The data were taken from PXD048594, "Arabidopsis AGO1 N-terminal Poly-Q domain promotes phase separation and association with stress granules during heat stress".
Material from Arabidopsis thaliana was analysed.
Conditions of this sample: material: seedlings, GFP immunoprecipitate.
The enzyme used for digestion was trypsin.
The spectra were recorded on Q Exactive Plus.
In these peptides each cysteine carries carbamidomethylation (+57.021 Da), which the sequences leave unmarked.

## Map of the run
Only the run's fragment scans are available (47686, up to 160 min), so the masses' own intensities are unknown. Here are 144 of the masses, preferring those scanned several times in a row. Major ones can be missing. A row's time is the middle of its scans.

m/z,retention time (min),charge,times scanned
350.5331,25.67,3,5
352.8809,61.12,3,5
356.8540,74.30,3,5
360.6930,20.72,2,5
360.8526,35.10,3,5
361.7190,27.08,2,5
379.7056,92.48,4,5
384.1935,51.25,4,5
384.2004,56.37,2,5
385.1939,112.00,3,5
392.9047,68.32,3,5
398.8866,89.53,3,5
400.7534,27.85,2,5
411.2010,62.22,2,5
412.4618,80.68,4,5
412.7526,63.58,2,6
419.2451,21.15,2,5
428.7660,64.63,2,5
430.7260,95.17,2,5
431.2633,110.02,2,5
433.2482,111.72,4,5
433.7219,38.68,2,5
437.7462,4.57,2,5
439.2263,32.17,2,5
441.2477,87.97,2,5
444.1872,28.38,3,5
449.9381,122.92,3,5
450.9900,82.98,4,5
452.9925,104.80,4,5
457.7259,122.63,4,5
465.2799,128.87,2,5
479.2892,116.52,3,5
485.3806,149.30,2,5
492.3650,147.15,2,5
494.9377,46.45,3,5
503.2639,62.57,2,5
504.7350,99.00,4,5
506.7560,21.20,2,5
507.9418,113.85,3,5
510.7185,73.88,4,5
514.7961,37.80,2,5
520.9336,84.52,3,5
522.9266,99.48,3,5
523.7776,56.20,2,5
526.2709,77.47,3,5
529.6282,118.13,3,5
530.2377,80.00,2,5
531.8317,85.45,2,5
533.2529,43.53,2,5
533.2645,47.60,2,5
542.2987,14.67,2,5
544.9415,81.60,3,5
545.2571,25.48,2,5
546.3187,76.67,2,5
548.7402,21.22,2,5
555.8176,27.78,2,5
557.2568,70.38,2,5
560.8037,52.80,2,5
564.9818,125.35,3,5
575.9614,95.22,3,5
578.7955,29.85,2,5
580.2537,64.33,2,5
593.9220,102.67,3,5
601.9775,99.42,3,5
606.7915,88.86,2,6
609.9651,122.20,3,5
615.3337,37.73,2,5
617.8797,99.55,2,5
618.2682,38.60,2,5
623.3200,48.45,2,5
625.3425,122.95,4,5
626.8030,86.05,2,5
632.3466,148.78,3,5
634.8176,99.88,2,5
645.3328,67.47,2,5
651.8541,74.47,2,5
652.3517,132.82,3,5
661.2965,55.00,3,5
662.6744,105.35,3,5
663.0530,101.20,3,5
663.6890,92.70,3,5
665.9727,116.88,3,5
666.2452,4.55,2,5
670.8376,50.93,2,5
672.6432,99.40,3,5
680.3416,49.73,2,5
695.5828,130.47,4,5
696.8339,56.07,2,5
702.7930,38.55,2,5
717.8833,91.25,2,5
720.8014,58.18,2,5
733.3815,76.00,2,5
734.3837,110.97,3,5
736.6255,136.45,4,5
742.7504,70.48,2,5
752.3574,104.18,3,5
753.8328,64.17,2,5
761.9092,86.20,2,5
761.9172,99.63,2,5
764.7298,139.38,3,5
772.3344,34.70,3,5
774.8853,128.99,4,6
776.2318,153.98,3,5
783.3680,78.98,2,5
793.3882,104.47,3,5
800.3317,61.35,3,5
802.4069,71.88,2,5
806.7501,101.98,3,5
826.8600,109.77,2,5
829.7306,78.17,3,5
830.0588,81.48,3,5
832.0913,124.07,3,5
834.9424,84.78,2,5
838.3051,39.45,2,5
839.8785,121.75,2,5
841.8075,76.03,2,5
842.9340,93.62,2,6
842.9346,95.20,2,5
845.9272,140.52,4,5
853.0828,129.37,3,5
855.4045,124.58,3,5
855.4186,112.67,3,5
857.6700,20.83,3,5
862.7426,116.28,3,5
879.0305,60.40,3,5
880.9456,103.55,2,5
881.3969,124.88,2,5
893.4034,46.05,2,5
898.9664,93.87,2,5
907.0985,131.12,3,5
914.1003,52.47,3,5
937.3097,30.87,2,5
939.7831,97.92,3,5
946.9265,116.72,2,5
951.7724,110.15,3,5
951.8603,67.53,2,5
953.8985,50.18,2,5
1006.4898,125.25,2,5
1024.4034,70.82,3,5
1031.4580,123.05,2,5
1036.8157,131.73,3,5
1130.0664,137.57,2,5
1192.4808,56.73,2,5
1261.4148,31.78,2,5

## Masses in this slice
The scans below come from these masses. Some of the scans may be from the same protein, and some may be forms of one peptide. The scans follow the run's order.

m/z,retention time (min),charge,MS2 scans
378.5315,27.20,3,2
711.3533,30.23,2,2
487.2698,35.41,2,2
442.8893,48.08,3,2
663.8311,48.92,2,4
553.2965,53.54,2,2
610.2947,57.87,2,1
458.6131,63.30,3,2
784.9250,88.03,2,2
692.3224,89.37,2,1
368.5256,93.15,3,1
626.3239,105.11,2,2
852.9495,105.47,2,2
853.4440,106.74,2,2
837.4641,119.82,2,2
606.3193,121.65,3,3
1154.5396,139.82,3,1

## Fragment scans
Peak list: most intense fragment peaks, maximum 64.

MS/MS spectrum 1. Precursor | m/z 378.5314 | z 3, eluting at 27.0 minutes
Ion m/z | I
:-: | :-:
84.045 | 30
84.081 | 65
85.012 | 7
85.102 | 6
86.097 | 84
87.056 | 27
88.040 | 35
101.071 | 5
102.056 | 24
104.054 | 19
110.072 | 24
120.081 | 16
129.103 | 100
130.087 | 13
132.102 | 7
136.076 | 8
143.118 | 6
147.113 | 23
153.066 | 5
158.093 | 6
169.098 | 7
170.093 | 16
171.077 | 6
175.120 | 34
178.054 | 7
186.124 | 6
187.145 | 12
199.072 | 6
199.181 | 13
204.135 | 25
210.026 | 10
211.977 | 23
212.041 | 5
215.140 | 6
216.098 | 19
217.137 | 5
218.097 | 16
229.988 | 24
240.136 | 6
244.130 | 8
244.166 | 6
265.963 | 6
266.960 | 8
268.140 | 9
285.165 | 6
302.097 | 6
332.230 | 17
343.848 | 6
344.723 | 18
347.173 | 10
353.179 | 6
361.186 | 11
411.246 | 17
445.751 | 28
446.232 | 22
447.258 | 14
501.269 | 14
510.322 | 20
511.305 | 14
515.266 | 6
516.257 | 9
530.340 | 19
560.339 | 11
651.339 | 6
Identified fragments:
84.045 imm. E-H2O
84.081 imm. K-NH3
86.097 imm. L/I
87.056 a1+
88.040 imm. D
102.056 imm. E
129.103 y1-H2O+
130.087 y1-NH3+
147.113 y1+
186.124 y2-H2O+
204.135 y2+
216.098 a2+
332.230 y3+
344.723 y6++
445.751 y8++
447.258 y4+
501.269 y9-H2O++
560.339 y5+
Interpretation: NESDKLDKGK
Conf.: 99%
Alternatives: none close

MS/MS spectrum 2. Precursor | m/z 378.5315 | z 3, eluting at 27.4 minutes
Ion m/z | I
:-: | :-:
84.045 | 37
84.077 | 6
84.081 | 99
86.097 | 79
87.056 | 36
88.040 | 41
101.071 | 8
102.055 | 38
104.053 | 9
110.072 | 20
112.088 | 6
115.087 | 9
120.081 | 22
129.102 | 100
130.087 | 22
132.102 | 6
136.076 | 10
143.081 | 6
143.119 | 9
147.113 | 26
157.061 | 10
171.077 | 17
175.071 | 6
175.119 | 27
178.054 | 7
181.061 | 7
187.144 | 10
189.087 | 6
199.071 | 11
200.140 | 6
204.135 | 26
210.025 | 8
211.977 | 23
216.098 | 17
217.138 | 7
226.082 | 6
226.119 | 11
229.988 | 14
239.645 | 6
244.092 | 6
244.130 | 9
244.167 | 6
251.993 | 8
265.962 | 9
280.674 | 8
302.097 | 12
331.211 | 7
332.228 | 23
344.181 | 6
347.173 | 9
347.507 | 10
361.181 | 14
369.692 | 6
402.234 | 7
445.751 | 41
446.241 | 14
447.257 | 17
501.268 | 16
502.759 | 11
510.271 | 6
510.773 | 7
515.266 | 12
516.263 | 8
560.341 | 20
The same precursor as scan 1 and at about the same time. The peaks in common include scan 1's y1+, y2+, y3+, y4+, y5+ and y8++.
Identified fragments:
84.045 imm. E-H2O
84.081 imm. K-NH3
86.097 imm. L/I
87.056 a1+
88.040 imm. D
102.055 imm. E
129.102 y1-H2O+
130.087 y1-NH3+
147.113 y1+
204.135 y2+
216.098 a2+
226.082 b2-H2O+
244.092 b2+
280.674 y5++
332.228 y3+
402.234 y7++
445.751 y8++
447.257 y4+
501.268 y9-H2O++
510.271 y9++
510.773 y9++ isotope
560.341 y5+
Interpretation: NESDKLDKGK
Conf.: 99%
Alternatives: none close

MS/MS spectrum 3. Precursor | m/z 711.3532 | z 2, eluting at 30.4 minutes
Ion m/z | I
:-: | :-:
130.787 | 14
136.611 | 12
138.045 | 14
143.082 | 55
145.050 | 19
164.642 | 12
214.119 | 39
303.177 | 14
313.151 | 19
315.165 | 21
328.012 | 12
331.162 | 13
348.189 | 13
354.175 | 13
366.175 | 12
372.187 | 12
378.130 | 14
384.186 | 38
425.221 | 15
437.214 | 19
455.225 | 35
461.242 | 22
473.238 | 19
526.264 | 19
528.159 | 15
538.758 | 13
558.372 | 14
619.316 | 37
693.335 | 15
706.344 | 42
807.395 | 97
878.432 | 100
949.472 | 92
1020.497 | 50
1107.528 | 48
Identified fragments:
143.082 b2+
214.119 b3+
303.177 y2+
315.165 b4+
331.162 int(AATS)
384.186 b5-H2O+
455.225 b6-H2O+
461.242 y4+
473.238 b6+
526.264 b7-H2O+
619.316 y6+
706.344 y7+
807.395 y8+
878.432 y9+
949.472 y10+
1020.497 y11+
1107.528 y12+
Interpretation: AAATSAAATSASGTQR
Conf.: 99%
Alternatives: none close

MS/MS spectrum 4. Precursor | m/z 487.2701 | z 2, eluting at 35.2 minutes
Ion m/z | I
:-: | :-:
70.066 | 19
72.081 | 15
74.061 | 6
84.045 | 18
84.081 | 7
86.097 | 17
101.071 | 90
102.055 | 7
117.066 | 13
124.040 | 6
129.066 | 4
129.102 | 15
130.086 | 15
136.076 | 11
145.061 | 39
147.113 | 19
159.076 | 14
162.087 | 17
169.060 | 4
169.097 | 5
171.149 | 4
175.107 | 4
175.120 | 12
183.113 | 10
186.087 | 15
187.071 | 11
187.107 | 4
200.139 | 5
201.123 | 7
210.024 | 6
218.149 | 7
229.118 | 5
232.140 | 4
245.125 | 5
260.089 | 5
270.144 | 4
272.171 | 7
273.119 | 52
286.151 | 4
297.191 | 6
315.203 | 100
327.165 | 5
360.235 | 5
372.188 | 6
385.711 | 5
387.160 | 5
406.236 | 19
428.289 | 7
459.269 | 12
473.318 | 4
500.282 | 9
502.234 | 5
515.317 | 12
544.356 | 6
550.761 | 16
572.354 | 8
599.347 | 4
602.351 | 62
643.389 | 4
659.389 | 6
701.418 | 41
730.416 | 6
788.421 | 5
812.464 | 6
Identified fragments:
70.066 imm. P
72.081 imm. V
84.045 imm. Q-NH3
84.081 imm. K-NH3
86.097 imm. L/I
101.071 imm. Q
117.066 a2+
129.102 y1-H2O+
130.086 y1-NH3+
145.061 b2+
147.113 y1+
169.097 int(PA)
186.087 int(GQ)
187.107 int(VS)
200.139 y2-H2O+
201.123 y2-NH3+
218.149 y2+
245.125 a3+
273.119 b3+
297.191 y3-H2O+
315.203 y3+
372.188 b4+
406.236 y8-H2O++
428.289 y4+
515.317 y5+
602.351 y6+
701.418 y7+
Interpretation: SGQVSSLPAK
Conf.: 99%
Alternatives: none close
Another precursor seems to contribute: DAEDAIKGR, 2+, precursor 487.75. Ions: y1+ 175.120, b2+ 187.071, y2+ 232.140, y3+ 360.235, y4+ 473.318, y5+ 544.356, y7+ 788.421

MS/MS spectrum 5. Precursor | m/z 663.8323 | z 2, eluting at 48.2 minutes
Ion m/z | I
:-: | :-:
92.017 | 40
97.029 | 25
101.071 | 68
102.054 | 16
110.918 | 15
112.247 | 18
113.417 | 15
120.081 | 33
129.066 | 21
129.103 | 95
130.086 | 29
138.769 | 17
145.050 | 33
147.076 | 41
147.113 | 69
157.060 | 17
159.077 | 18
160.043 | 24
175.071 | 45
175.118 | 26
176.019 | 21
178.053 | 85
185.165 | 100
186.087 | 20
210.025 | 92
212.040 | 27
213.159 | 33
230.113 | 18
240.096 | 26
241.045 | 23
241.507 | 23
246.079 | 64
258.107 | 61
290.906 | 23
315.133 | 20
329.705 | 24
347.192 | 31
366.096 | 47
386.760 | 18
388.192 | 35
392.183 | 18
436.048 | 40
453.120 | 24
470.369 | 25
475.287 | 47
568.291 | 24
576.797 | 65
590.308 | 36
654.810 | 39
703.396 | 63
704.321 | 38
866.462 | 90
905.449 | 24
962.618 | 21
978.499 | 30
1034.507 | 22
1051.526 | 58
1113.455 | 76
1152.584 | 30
Identified fragments:
101.071 imm. Q
102.054 imm. E
129.103 y1-H2O+
130.086 y1-NH3+
147.076 a2+
147.113 y1+
157.060 b2-H2O+
175.071 b2+
258.107 b3-H2O+
315.133 b4-H2O+
347.192 y3+
392.183 int(YLD)
475.287 y4+
568.291 y10-NH3++
576.797 y10++
590.308 y5+
703.396 y6+
866.462 y7+
1034.507 y9-NH3+
1152.584 y10+
Interpretation: SSTGQYLDKAEK
Conf.: 99%
Alternatives: none close

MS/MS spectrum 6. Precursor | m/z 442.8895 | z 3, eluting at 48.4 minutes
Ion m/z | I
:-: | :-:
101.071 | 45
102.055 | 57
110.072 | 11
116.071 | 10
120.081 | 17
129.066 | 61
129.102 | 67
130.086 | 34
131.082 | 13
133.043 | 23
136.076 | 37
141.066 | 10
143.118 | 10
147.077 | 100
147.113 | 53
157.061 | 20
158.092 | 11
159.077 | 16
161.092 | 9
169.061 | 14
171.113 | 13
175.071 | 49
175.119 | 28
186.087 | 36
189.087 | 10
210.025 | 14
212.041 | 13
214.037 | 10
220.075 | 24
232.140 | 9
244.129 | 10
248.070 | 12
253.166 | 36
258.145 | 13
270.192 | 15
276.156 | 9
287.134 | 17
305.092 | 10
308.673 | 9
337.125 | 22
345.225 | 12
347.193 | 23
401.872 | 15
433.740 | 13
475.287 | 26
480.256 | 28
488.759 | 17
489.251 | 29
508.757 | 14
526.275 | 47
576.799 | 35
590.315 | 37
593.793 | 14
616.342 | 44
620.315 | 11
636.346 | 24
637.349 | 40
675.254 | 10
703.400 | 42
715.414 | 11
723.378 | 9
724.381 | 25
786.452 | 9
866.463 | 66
The same neutral mass as scan 5, at another charge and at about the same time. Recurring here: that scan's b2+, y1+, y3+, y4+, y5+, y6+, y7+ and y10++.
Identified fragments:
101.071 imm. Q
102.055 imm. E
129.102 y1-H2O+
130.086 y1-NH3+
131.082 int(TG-CO)
136.076 imm. Y
141.066 int(TG-H2O)
147.077 a2+
147.113 y1+
157.061 b2-H2O+
158.092 int(GQ-CO)
159.077 int(TG)
161.092 int(ST-CO)
175.071 b2+
186.087 int(GQ)
189.087 int(ST)
244.129 int(DK)
258.145 y2-H2O+
276.156 y2+
287.134 int(TGQ)
347.193 y3+
475.287 y4+
488.759 y8-H2O++
489.251 y8-NH3++
526.275 y9++
576.799 y10++
590.315 y5+
620.315 y11++
703.400 y6+
866.463 y7+
Interpretation: SSTGQYLDKAEK
Conf.: 99%
Alternatives: none close
Another precursor seems to contribute: CSGVSFAR, 2+, precursor 442.21. Ions: y1+ 175.119, b2+ 248.070, b3+ 305.092, y4+ 480.256, y6+ 636.346, y7+ 723.378

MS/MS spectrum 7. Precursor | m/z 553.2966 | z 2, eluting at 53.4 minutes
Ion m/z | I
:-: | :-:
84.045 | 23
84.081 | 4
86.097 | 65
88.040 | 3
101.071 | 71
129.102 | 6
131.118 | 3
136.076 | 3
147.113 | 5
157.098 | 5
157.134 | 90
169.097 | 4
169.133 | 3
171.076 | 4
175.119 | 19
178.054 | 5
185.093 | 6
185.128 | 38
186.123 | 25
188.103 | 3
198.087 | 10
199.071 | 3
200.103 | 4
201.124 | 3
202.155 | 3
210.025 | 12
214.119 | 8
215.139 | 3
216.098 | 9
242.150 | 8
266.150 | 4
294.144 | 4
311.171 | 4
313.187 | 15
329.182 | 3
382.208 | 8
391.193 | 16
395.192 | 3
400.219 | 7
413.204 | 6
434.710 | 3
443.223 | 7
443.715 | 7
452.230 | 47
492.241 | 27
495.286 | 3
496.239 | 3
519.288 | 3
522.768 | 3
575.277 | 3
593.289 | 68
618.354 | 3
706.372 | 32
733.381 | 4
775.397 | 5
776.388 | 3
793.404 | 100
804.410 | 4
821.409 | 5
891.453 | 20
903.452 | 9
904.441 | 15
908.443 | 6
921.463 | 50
Identified fragments:
84.045 imm. E-H2O
86.097 imm. L/I
101.071 imm. Q
157.134 a2+
175.119 y1+
185.128 b2+
188.103 int(QS-CO)
198.087 int(QS-H2O)
201.124 int(SL)
215.139 int(LT)
216.098 int(QS)
242.150 int(LQ)
311.171 int(LQS-H2O)
313.187 b3+
329.182 int(LQS)
382.208 b4-H2O+
391.193 y3+
400.219 b4+
452.230 y8-H2O++
492.241 y4+
575.277 y5-H2O+
593.289 y5+
706.372 y6+
775.397 y7-H2O+
793.404 y7+
903.452 y8-H2O+
904.441 y8-NH3+
921.463 y8+
Interpretation: ALQSLTTSER
Conf.: 99%
Alternatives: none close

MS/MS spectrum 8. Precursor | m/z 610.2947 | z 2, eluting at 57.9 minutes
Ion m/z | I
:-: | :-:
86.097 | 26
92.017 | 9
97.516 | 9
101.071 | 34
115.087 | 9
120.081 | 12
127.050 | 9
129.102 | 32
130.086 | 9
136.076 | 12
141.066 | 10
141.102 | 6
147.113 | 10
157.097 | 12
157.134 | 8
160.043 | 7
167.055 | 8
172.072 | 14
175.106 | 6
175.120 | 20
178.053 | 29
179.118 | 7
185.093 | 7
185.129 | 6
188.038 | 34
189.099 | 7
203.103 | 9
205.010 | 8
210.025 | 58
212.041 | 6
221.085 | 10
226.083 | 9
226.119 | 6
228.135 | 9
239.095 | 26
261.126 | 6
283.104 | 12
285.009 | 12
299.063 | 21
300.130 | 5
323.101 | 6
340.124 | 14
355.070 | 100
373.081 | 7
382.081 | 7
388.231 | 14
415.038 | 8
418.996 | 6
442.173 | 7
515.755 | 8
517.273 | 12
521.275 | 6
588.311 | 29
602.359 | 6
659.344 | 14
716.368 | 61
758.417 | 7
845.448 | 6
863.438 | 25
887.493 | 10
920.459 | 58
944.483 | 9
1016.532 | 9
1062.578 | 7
Identified fragments:
101.071 imm. Q
120.081 imm. F
172.072 b2+
175.120 y1+
283.104 b3-NH3+
300.130 b3+
340.124 b4-NH3+
388.231 y4+
515.755 y11-H2O++
517.273 y5+
588.311 y6+
659.344 y7+
716.368 y8+
863.438 y9+
920.459 y10+
Interpretation: GNQGFGAAEAAAR
Conf.: 99%
Alternatives: none close

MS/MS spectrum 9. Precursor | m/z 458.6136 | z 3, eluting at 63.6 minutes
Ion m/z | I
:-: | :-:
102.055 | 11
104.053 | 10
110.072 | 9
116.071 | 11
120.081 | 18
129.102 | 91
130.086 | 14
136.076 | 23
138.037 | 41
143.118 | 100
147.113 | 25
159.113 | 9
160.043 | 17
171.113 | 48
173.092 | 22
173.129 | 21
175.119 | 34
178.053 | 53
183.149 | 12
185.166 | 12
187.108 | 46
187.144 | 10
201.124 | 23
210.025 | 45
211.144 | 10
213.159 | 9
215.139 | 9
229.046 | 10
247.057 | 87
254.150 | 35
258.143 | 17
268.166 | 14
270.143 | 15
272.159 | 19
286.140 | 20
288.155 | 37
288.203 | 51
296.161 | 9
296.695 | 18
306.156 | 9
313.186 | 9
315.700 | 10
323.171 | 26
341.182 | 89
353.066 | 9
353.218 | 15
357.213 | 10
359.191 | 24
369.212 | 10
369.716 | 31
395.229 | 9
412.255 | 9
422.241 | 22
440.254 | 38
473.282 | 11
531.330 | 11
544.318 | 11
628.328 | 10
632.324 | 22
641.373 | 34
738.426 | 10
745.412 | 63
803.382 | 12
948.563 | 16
Identified fragments:
175.119 y1+
183.149 a2+
211.144 b2+
369.716 y7++
473.282 y4+
544.318 y5+
641.373 y6+
738.426 y7+
948.563 y9+
Interpretation: LPSKPLPPAQAVR
Conf.: 90%
Alternatives: none close

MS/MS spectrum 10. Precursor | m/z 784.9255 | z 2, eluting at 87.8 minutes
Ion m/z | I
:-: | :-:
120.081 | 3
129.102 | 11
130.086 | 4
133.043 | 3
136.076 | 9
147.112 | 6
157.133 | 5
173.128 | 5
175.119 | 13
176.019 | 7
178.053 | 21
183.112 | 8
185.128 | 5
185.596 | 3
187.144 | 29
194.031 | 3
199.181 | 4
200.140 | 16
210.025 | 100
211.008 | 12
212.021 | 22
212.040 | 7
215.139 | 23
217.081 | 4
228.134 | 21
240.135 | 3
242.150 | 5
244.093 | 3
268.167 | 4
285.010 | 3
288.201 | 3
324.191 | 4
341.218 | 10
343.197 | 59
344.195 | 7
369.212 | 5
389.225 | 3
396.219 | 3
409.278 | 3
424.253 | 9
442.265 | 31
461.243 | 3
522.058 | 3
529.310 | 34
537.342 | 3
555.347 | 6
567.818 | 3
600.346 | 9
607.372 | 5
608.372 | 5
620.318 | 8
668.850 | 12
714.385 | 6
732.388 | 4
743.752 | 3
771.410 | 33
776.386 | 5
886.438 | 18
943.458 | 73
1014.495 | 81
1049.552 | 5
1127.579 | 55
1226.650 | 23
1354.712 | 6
Identified fragments:
157.133 int(LA-CO)
175.119 y1+
185.128 int(LA)
187.144 a2+
200.140 int(QV-CO)
215.139 b2+
228.134 int(QV)
242.150 int(IQ)
244.093 int(AGD)
288.201 y2+
341.218 int(IQV)
343.197 b3+
424.253 b4-H2O+
442.265 b4+
529.310 y5+
537.342 b5-H2O+
555.347 b5+
600.346 y6+
608.372 b6-H2O+
668.850 y14-H2O++
714.385 y7+
771.410 y8+
886.438 y9+
943.458 y10+
1014.495 y11+
1127.579 y12+
1226.650 y13+
1354.712 y14+
Interpretation: TIQVLAGDGNAPGSIR
Conf.: 99%
Alternatives: none close

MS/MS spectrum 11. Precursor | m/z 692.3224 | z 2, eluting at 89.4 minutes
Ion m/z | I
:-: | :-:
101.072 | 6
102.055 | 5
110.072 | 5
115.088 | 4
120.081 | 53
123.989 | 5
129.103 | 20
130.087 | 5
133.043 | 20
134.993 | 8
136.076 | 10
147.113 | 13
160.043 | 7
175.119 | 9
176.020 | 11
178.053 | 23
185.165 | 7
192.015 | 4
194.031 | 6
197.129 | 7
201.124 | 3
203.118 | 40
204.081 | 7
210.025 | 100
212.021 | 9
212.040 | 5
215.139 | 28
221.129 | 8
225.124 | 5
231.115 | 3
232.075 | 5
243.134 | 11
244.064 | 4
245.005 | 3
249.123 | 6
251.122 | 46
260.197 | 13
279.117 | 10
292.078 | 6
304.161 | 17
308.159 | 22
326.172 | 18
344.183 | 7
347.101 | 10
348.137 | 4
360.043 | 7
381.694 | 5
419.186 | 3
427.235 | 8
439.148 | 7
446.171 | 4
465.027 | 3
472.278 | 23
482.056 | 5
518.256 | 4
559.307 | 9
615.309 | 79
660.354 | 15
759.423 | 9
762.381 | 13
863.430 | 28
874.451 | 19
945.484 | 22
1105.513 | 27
Identified fragments:
120.081 imm. F
129.103 y1-H2O+
130.087 y1-NH3+
133.043 imm. C(cam)
147.113 y1+
251.122 a2+
260.197 y2+
279.117 b2+
326.172 int(PDL)
347.101 int(CAD)
439.148 b3+
446.171 int(CADV)
472.278 y4+
559.307 y5+
660.354 y6+
759.423 y7+
874.451 y8+
945.484 y9+
1105.513 y10+
Interpretation: FMCADVTSPDLK
Conf.: 90%
Alternatives: none close

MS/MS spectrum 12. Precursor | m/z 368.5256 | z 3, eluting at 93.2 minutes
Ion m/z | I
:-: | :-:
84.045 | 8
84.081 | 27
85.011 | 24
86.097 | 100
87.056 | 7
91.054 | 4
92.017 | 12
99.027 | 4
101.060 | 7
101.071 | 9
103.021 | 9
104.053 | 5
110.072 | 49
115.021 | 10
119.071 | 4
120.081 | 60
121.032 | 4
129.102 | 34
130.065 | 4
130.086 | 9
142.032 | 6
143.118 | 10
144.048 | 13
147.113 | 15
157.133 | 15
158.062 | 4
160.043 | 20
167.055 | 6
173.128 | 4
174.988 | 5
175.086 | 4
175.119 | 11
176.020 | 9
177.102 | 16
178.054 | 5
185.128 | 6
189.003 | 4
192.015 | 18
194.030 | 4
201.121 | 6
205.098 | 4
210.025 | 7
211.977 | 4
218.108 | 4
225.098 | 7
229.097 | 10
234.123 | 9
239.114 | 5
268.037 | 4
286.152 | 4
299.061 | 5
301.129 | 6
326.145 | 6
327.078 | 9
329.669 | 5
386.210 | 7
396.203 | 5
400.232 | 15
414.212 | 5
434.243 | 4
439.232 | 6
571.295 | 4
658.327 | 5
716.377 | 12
Identified fragments:
84.081 imm. K-NH3
86.097 imm. L/I
87.056 a1+
110.072 imm. H
120.081 imm. F
129.102 y1-H2O+
130.086 y1-NH3+
147.113 y1+
234.123 a2+
286.152 y4++
326.145 int(SHT)
329.669 y5++
386.210 y6++
434.243 y3+
439.232 int(LSHT)
571.295 y4+
658.327 y5+
Interpretation: NFALSHTWK
Conf.: 99%
Alternatives: none close

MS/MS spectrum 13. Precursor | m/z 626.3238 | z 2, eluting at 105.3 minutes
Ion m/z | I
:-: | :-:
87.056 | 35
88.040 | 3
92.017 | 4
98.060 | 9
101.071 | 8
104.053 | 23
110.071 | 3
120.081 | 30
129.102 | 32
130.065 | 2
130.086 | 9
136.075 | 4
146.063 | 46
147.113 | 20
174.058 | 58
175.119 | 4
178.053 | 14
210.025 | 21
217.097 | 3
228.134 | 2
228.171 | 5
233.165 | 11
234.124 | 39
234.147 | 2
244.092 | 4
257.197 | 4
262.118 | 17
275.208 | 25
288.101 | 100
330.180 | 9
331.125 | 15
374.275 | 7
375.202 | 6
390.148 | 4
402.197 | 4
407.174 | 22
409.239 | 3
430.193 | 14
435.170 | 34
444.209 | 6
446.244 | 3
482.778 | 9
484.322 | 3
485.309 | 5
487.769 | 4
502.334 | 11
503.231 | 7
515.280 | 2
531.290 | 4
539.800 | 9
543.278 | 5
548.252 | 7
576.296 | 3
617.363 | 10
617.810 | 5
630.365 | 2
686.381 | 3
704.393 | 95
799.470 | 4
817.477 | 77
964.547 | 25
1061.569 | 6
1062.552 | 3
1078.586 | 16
Identified fragments:
87.056 imm. N
88.040 imm. D
101.071 imm. Q
104.053 imm. M
120.081 imm. F
129.102 y1-H2O+
130.086 y1-NH3+
146.063 a1+
147.113 y1+
174.058 b1+
228.134 int(QV)
228.171 int(VK)
234.124 int(NF-CO)
244.092 int(DQ)
257.197 y2-H2O+
262.118 int(NF)
275.208 y2+
288.101 b2+
331.125 int(SDQ)
374.275 y3+
375.202 int(NFI)
407.174 a3+
409.239 y7++
430.193 int(SDQV)
435.170 b3+
444.209 int(ISDQ)
482.778 y8++
484.322 y4-H2O+
485.309 y4-NH3+
502.334 y4+
531.290 y9-NH3++
539.800 y9++
548.252 b4+
617.363 y5+
617.810 parent-NH3++
686.381 y6-H2O+
704.393 y6+
799.470 y7-H2O+
817.477 y7+
964.547 y8+
1061.569 y9-NH3+
1078.586 y9+
Interpretation: [Acetyl]-MNFISDQVKK
Conf.: 99%
Alternatives: none close

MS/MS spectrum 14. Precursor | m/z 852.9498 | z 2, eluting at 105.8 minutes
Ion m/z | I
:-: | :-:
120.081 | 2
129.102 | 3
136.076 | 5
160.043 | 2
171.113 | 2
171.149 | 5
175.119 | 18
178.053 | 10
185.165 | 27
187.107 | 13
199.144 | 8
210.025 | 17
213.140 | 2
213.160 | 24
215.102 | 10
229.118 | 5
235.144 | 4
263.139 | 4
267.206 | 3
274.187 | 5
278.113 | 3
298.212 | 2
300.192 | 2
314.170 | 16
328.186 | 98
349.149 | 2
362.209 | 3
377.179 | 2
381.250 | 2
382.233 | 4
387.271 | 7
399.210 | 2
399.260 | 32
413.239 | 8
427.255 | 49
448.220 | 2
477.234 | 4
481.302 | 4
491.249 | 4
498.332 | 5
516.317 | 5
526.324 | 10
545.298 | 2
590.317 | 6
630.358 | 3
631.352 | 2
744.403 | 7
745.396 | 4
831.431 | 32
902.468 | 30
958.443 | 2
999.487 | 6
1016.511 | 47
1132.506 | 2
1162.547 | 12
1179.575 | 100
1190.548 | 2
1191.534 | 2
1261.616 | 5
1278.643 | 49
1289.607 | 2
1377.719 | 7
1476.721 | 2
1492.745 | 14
Identified fragments:
136.076 imm. Y
171.149 int(VV-CO)
175.119 y1+
185.165 a2+
187.107 int(DV-CO)
199.144 int(VV)
213.160 b2+
215.102 int(DV)
229.118 int(LD)
235.144 int(VY-CO)
263.139 int(VY)
274.187 y2+
278.113 int(YN)
300.192 a3+
314.170 int(DVV)
328.186 b3+
349.149 int(YNA)
362.209 int(VVY)
377.179 int(VYN)
387.271 y3+
399.260 a4+
427.255 b4+
448.220 int(VYNA)
477.234 int(DVVY)
498.332 a5+
516.317 y4+
526.324 b5+
630.358 y5+
744.403 y6+
831.431 y7+
902.468 y8+
999.487 y9-NH3+
1016.511 y9+
1162.547 y10-NH3+
1179.575 y10+
1261.616 y11-NH3+
1278.643 y11+
1377.719 y12+
1492.745 y13+
Interpretation: VLDVVYNASNNELVR
Conf.: 99%
Alternatives: none close

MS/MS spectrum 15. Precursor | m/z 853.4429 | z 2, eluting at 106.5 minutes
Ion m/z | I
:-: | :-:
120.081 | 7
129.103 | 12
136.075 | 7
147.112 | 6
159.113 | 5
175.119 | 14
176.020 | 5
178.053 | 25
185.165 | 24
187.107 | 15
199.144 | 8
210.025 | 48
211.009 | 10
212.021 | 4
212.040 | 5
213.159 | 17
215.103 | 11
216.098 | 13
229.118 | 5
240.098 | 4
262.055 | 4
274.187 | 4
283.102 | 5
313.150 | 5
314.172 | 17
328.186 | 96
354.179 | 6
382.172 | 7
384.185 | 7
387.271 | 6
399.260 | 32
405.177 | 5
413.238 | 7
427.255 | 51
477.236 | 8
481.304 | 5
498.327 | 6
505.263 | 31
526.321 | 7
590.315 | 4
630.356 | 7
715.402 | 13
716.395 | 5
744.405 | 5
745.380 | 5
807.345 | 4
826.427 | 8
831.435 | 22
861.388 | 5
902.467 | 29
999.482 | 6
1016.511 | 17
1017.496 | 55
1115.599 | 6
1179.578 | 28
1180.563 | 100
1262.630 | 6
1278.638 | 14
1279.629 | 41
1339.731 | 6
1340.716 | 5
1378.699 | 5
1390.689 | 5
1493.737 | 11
Relative to scan 14, the neutral mass is about 0.99 Da heavier. Shared peaks include scan 14's b5+, y1+, y2+, y3+, y5+, y6+, y7+ and y8+. Moved by the same mass: that scan's y9+ to 1017.496, y10+ to 1180.563, y11+ to 1279.629, y12+ to 1378.699, y13+ to 1493.737.
Identified fragments:
136.075 imm. Y
175.119 y1+
185.165 a2+
187.107 int(DV-CO)
199.144 int(VV)
213.159 b2+
215.103 int(DV)
229.118 int(LD)
274.187 y2+
314.172 int(DVV)
328.186 b3+
387.271 y3+
399.260 a4+
427.255 b4+
477.236 int(DVVY)
498.327 a5+
526.321 b5+
630.356 y5+
744.405 y6+
831.435 y7+
902.467 y8+
999.482 y9-H2O+
1017.496 y9+
1180.563 y10+
1279.629 y11+
1378.699 y12+
1493.737 y13+
Interpretation: VLDVVYN[Deamidated]ASNNELVR
Conf.: 95%
Alternatives: none close

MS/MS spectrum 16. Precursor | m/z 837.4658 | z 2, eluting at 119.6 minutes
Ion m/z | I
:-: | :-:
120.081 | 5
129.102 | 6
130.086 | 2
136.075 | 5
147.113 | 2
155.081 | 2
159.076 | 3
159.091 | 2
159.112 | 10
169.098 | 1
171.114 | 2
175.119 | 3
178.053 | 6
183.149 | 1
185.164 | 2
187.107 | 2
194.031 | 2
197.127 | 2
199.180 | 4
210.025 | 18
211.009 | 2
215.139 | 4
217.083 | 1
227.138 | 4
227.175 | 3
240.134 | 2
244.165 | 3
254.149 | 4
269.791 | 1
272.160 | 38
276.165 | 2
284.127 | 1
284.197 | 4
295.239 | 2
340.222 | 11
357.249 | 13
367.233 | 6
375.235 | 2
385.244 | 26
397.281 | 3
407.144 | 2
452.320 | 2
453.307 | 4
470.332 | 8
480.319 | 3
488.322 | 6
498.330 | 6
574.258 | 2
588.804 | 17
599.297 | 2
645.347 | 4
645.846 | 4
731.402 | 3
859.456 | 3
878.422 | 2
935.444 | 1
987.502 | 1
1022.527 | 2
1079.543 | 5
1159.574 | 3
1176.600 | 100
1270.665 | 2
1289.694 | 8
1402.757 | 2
Identified fragments:
136.075 imm. Y
155.081 int(PG)
159.076 b2+
171.114 int(GL)
175.119 y1+
199.180 int(LL-CO)
227.175 int(LL)
244.165 a3+
254.149 b3-H2O+
272.160 b3+
276.165 y2+
284.197 int(GLL)
357.249 a4+
367.233 b4-H2O+
375.235 y3+
385.244 b4+
397.281 int(GLLL)
470.332 a5+
480.319 b5-H2O+
488.322 y4+
498.330 b5+
574.258 int(PGYQQ)
588.804 y10++
645.347 y11++
645.846 y11++ isotope
731.402 y6+
859.456 y7+
1022.527 y8+
1079.543 y9+
1159.574 y10-NH3+
1176.600 y10+
1289.694 y11+
1402.757 y12+
Interpretation: TGLLLPGYQQDLVTR
Conf.: 99%
Alternatives: none close

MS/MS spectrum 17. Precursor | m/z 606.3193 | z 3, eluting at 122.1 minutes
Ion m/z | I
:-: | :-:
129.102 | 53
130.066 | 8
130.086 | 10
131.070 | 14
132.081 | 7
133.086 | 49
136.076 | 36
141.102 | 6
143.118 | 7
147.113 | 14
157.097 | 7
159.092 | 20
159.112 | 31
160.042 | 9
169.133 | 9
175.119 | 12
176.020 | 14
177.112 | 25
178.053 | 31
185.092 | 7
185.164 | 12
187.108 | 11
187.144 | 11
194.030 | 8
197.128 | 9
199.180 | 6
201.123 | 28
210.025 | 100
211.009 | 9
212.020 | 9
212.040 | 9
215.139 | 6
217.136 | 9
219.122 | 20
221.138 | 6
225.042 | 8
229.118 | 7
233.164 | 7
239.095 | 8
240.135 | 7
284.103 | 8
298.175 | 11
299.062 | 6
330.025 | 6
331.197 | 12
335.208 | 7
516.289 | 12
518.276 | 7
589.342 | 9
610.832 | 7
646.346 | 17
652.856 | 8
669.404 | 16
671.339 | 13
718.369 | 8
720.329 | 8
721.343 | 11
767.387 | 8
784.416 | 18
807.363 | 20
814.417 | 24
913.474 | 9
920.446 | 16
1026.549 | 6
Identified fragments:
129.102 y1-H2O+
130.086 y1-NH3+
147.113 y1+
159.092 imm. W
201.123 a2+
229.118 b2+
518.276 y4+
671.339 b6+
720.329 y6+
767.387 b7-NH3+
784.416 b7+
807.363 y7+
920.446 y8+
Interpretation: DLKAENLLLSSDGQWK
Conf.: 99%
Alternatives: none close

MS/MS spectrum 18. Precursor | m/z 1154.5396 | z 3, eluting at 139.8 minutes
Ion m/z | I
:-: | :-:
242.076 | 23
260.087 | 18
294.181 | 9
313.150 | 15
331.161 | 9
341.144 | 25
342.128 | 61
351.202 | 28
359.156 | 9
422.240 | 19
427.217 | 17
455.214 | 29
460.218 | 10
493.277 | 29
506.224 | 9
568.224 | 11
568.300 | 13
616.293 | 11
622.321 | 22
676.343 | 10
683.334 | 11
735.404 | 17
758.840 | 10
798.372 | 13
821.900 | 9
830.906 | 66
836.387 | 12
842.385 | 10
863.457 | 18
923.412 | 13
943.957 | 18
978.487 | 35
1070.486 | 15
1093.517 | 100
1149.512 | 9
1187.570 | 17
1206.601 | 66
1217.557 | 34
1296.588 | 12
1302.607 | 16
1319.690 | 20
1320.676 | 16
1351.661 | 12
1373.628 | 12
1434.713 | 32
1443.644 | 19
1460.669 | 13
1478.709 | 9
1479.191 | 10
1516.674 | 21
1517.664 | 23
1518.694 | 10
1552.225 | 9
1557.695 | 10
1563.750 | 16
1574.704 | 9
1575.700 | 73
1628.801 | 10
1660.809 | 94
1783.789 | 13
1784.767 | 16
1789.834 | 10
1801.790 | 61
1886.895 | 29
Identified fragments:
242.076 b3-H2O+
260.087 b3+
294.181 y2+
331.161 a4+
341.144 b4-H2O+
342.128 b4-NH3+
351.202 y3+
359.156 b4+
422.240 y4+
455.214 int(PEDL)
493.277 y5+
506.224 b5+
568.224 int(PEPED)
568.300 int(PEDLI)
622.321 y6+
735.404 y7+
821.900 y15-H2O++
830.906 y15++
863.457 y8+
943.957 y17++
978.487 y9+
1070.486 b10-H2O+
1093.517 y10+
1187.570 b11+
1206.601 y11+
1302.607 b12+
1319.690 y12+
1373.628 b13+
1434.713 y13+
1443.644 b14-NH3+
1460.669 b14+
1478.709 y27++
1552.225 y28++
1557.695 b15-H2O+
1563.750 y14+
1575.700 b15+
1660.809 y15+
1783.789 b17-H2O+
1784.767 b17-NH3+
1789.834 y16+
1801.790 b17+
1886.895 y17+
Interpretation: N[Deamidated]GSVFFSGYKVDASDPEPEDLIDDQLEAAGFK
Conf.: 90%
Alternatives: none close

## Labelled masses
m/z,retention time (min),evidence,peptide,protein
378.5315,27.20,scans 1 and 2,NESDKLDKGK,At1g13930
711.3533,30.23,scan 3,AAATSAAATSASGTQR,non-specific serine/threonine protein kinase (A0A5S9X3M0)
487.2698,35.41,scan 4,SGQVSSLPAK,RGGA
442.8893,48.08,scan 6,SSTGQYLDKAEK,At1g13930
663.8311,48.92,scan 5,SSTGQYLDKAEK,At1g13930
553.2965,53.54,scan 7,ALQSLTTSER,RGGA
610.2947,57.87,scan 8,GNQGFGAAEAAAR,BXL1
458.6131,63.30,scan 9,LPSKPLPPAQAVR,RGGA
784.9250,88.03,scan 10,TIQVLAGDGNAPGSIR,MLP423
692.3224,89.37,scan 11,FMCADVTSPDLK,NMT2 (or a close relative)
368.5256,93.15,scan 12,NFALSHTWK,HDT3
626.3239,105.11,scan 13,[Acetyl]-MNFISDQVKK,At1g13930
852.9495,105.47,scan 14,VLDVVYNASNNELVR,RPS8A
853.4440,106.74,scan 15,VLDVVYN[Deamidated]ASNNELVR,RPS8A
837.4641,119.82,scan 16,TGLLLPGYQQDLVTR,BXL1
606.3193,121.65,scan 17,DLKAENLLLSSDGQWK,non-specific serine/threonine protein kinase (A0A5S9X3M0)
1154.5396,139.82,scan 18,N[Deamidated]GSVFFSGYKVDASDPEPEDLIDDQLEAAGFK,HDT3

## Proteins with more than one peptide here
- Scans 1, 2, 5, 6 and 13: 3 peptides of Nodulin-related protein 2 (At1g13930, Q9XI93). These scans cover residues 1-10, 57-66 and 88-99 of its 155 residues.
- Scans 3 and 17: 2 peptides of non-specific serine/threonine protein kinase (C24_LOCUS9561, A0A5S9X3M0). These scans cover residues 170-185 and 636-651 of its 683 residues.
- Scans 4, 7 and 9: 3 peptides of RGG repeats nuclear RNA binding protein A (RGGA, O23523). These scans cover residues 33-42, 47-59 and 241-250 of its 355 residues.
- Scans 8 and 16: 2 peptides of Beta-D-xylosidase 1 (BXL1, Q9FGY1). These scans cover residues 470-482 and 505-519 of its 774 residues.
- Scans 12 and 18: 2 peptides of Histone deacetylase HDT3 (HDT3, Q9LZR5). These scans cover residues 75-115 of its 294 residues.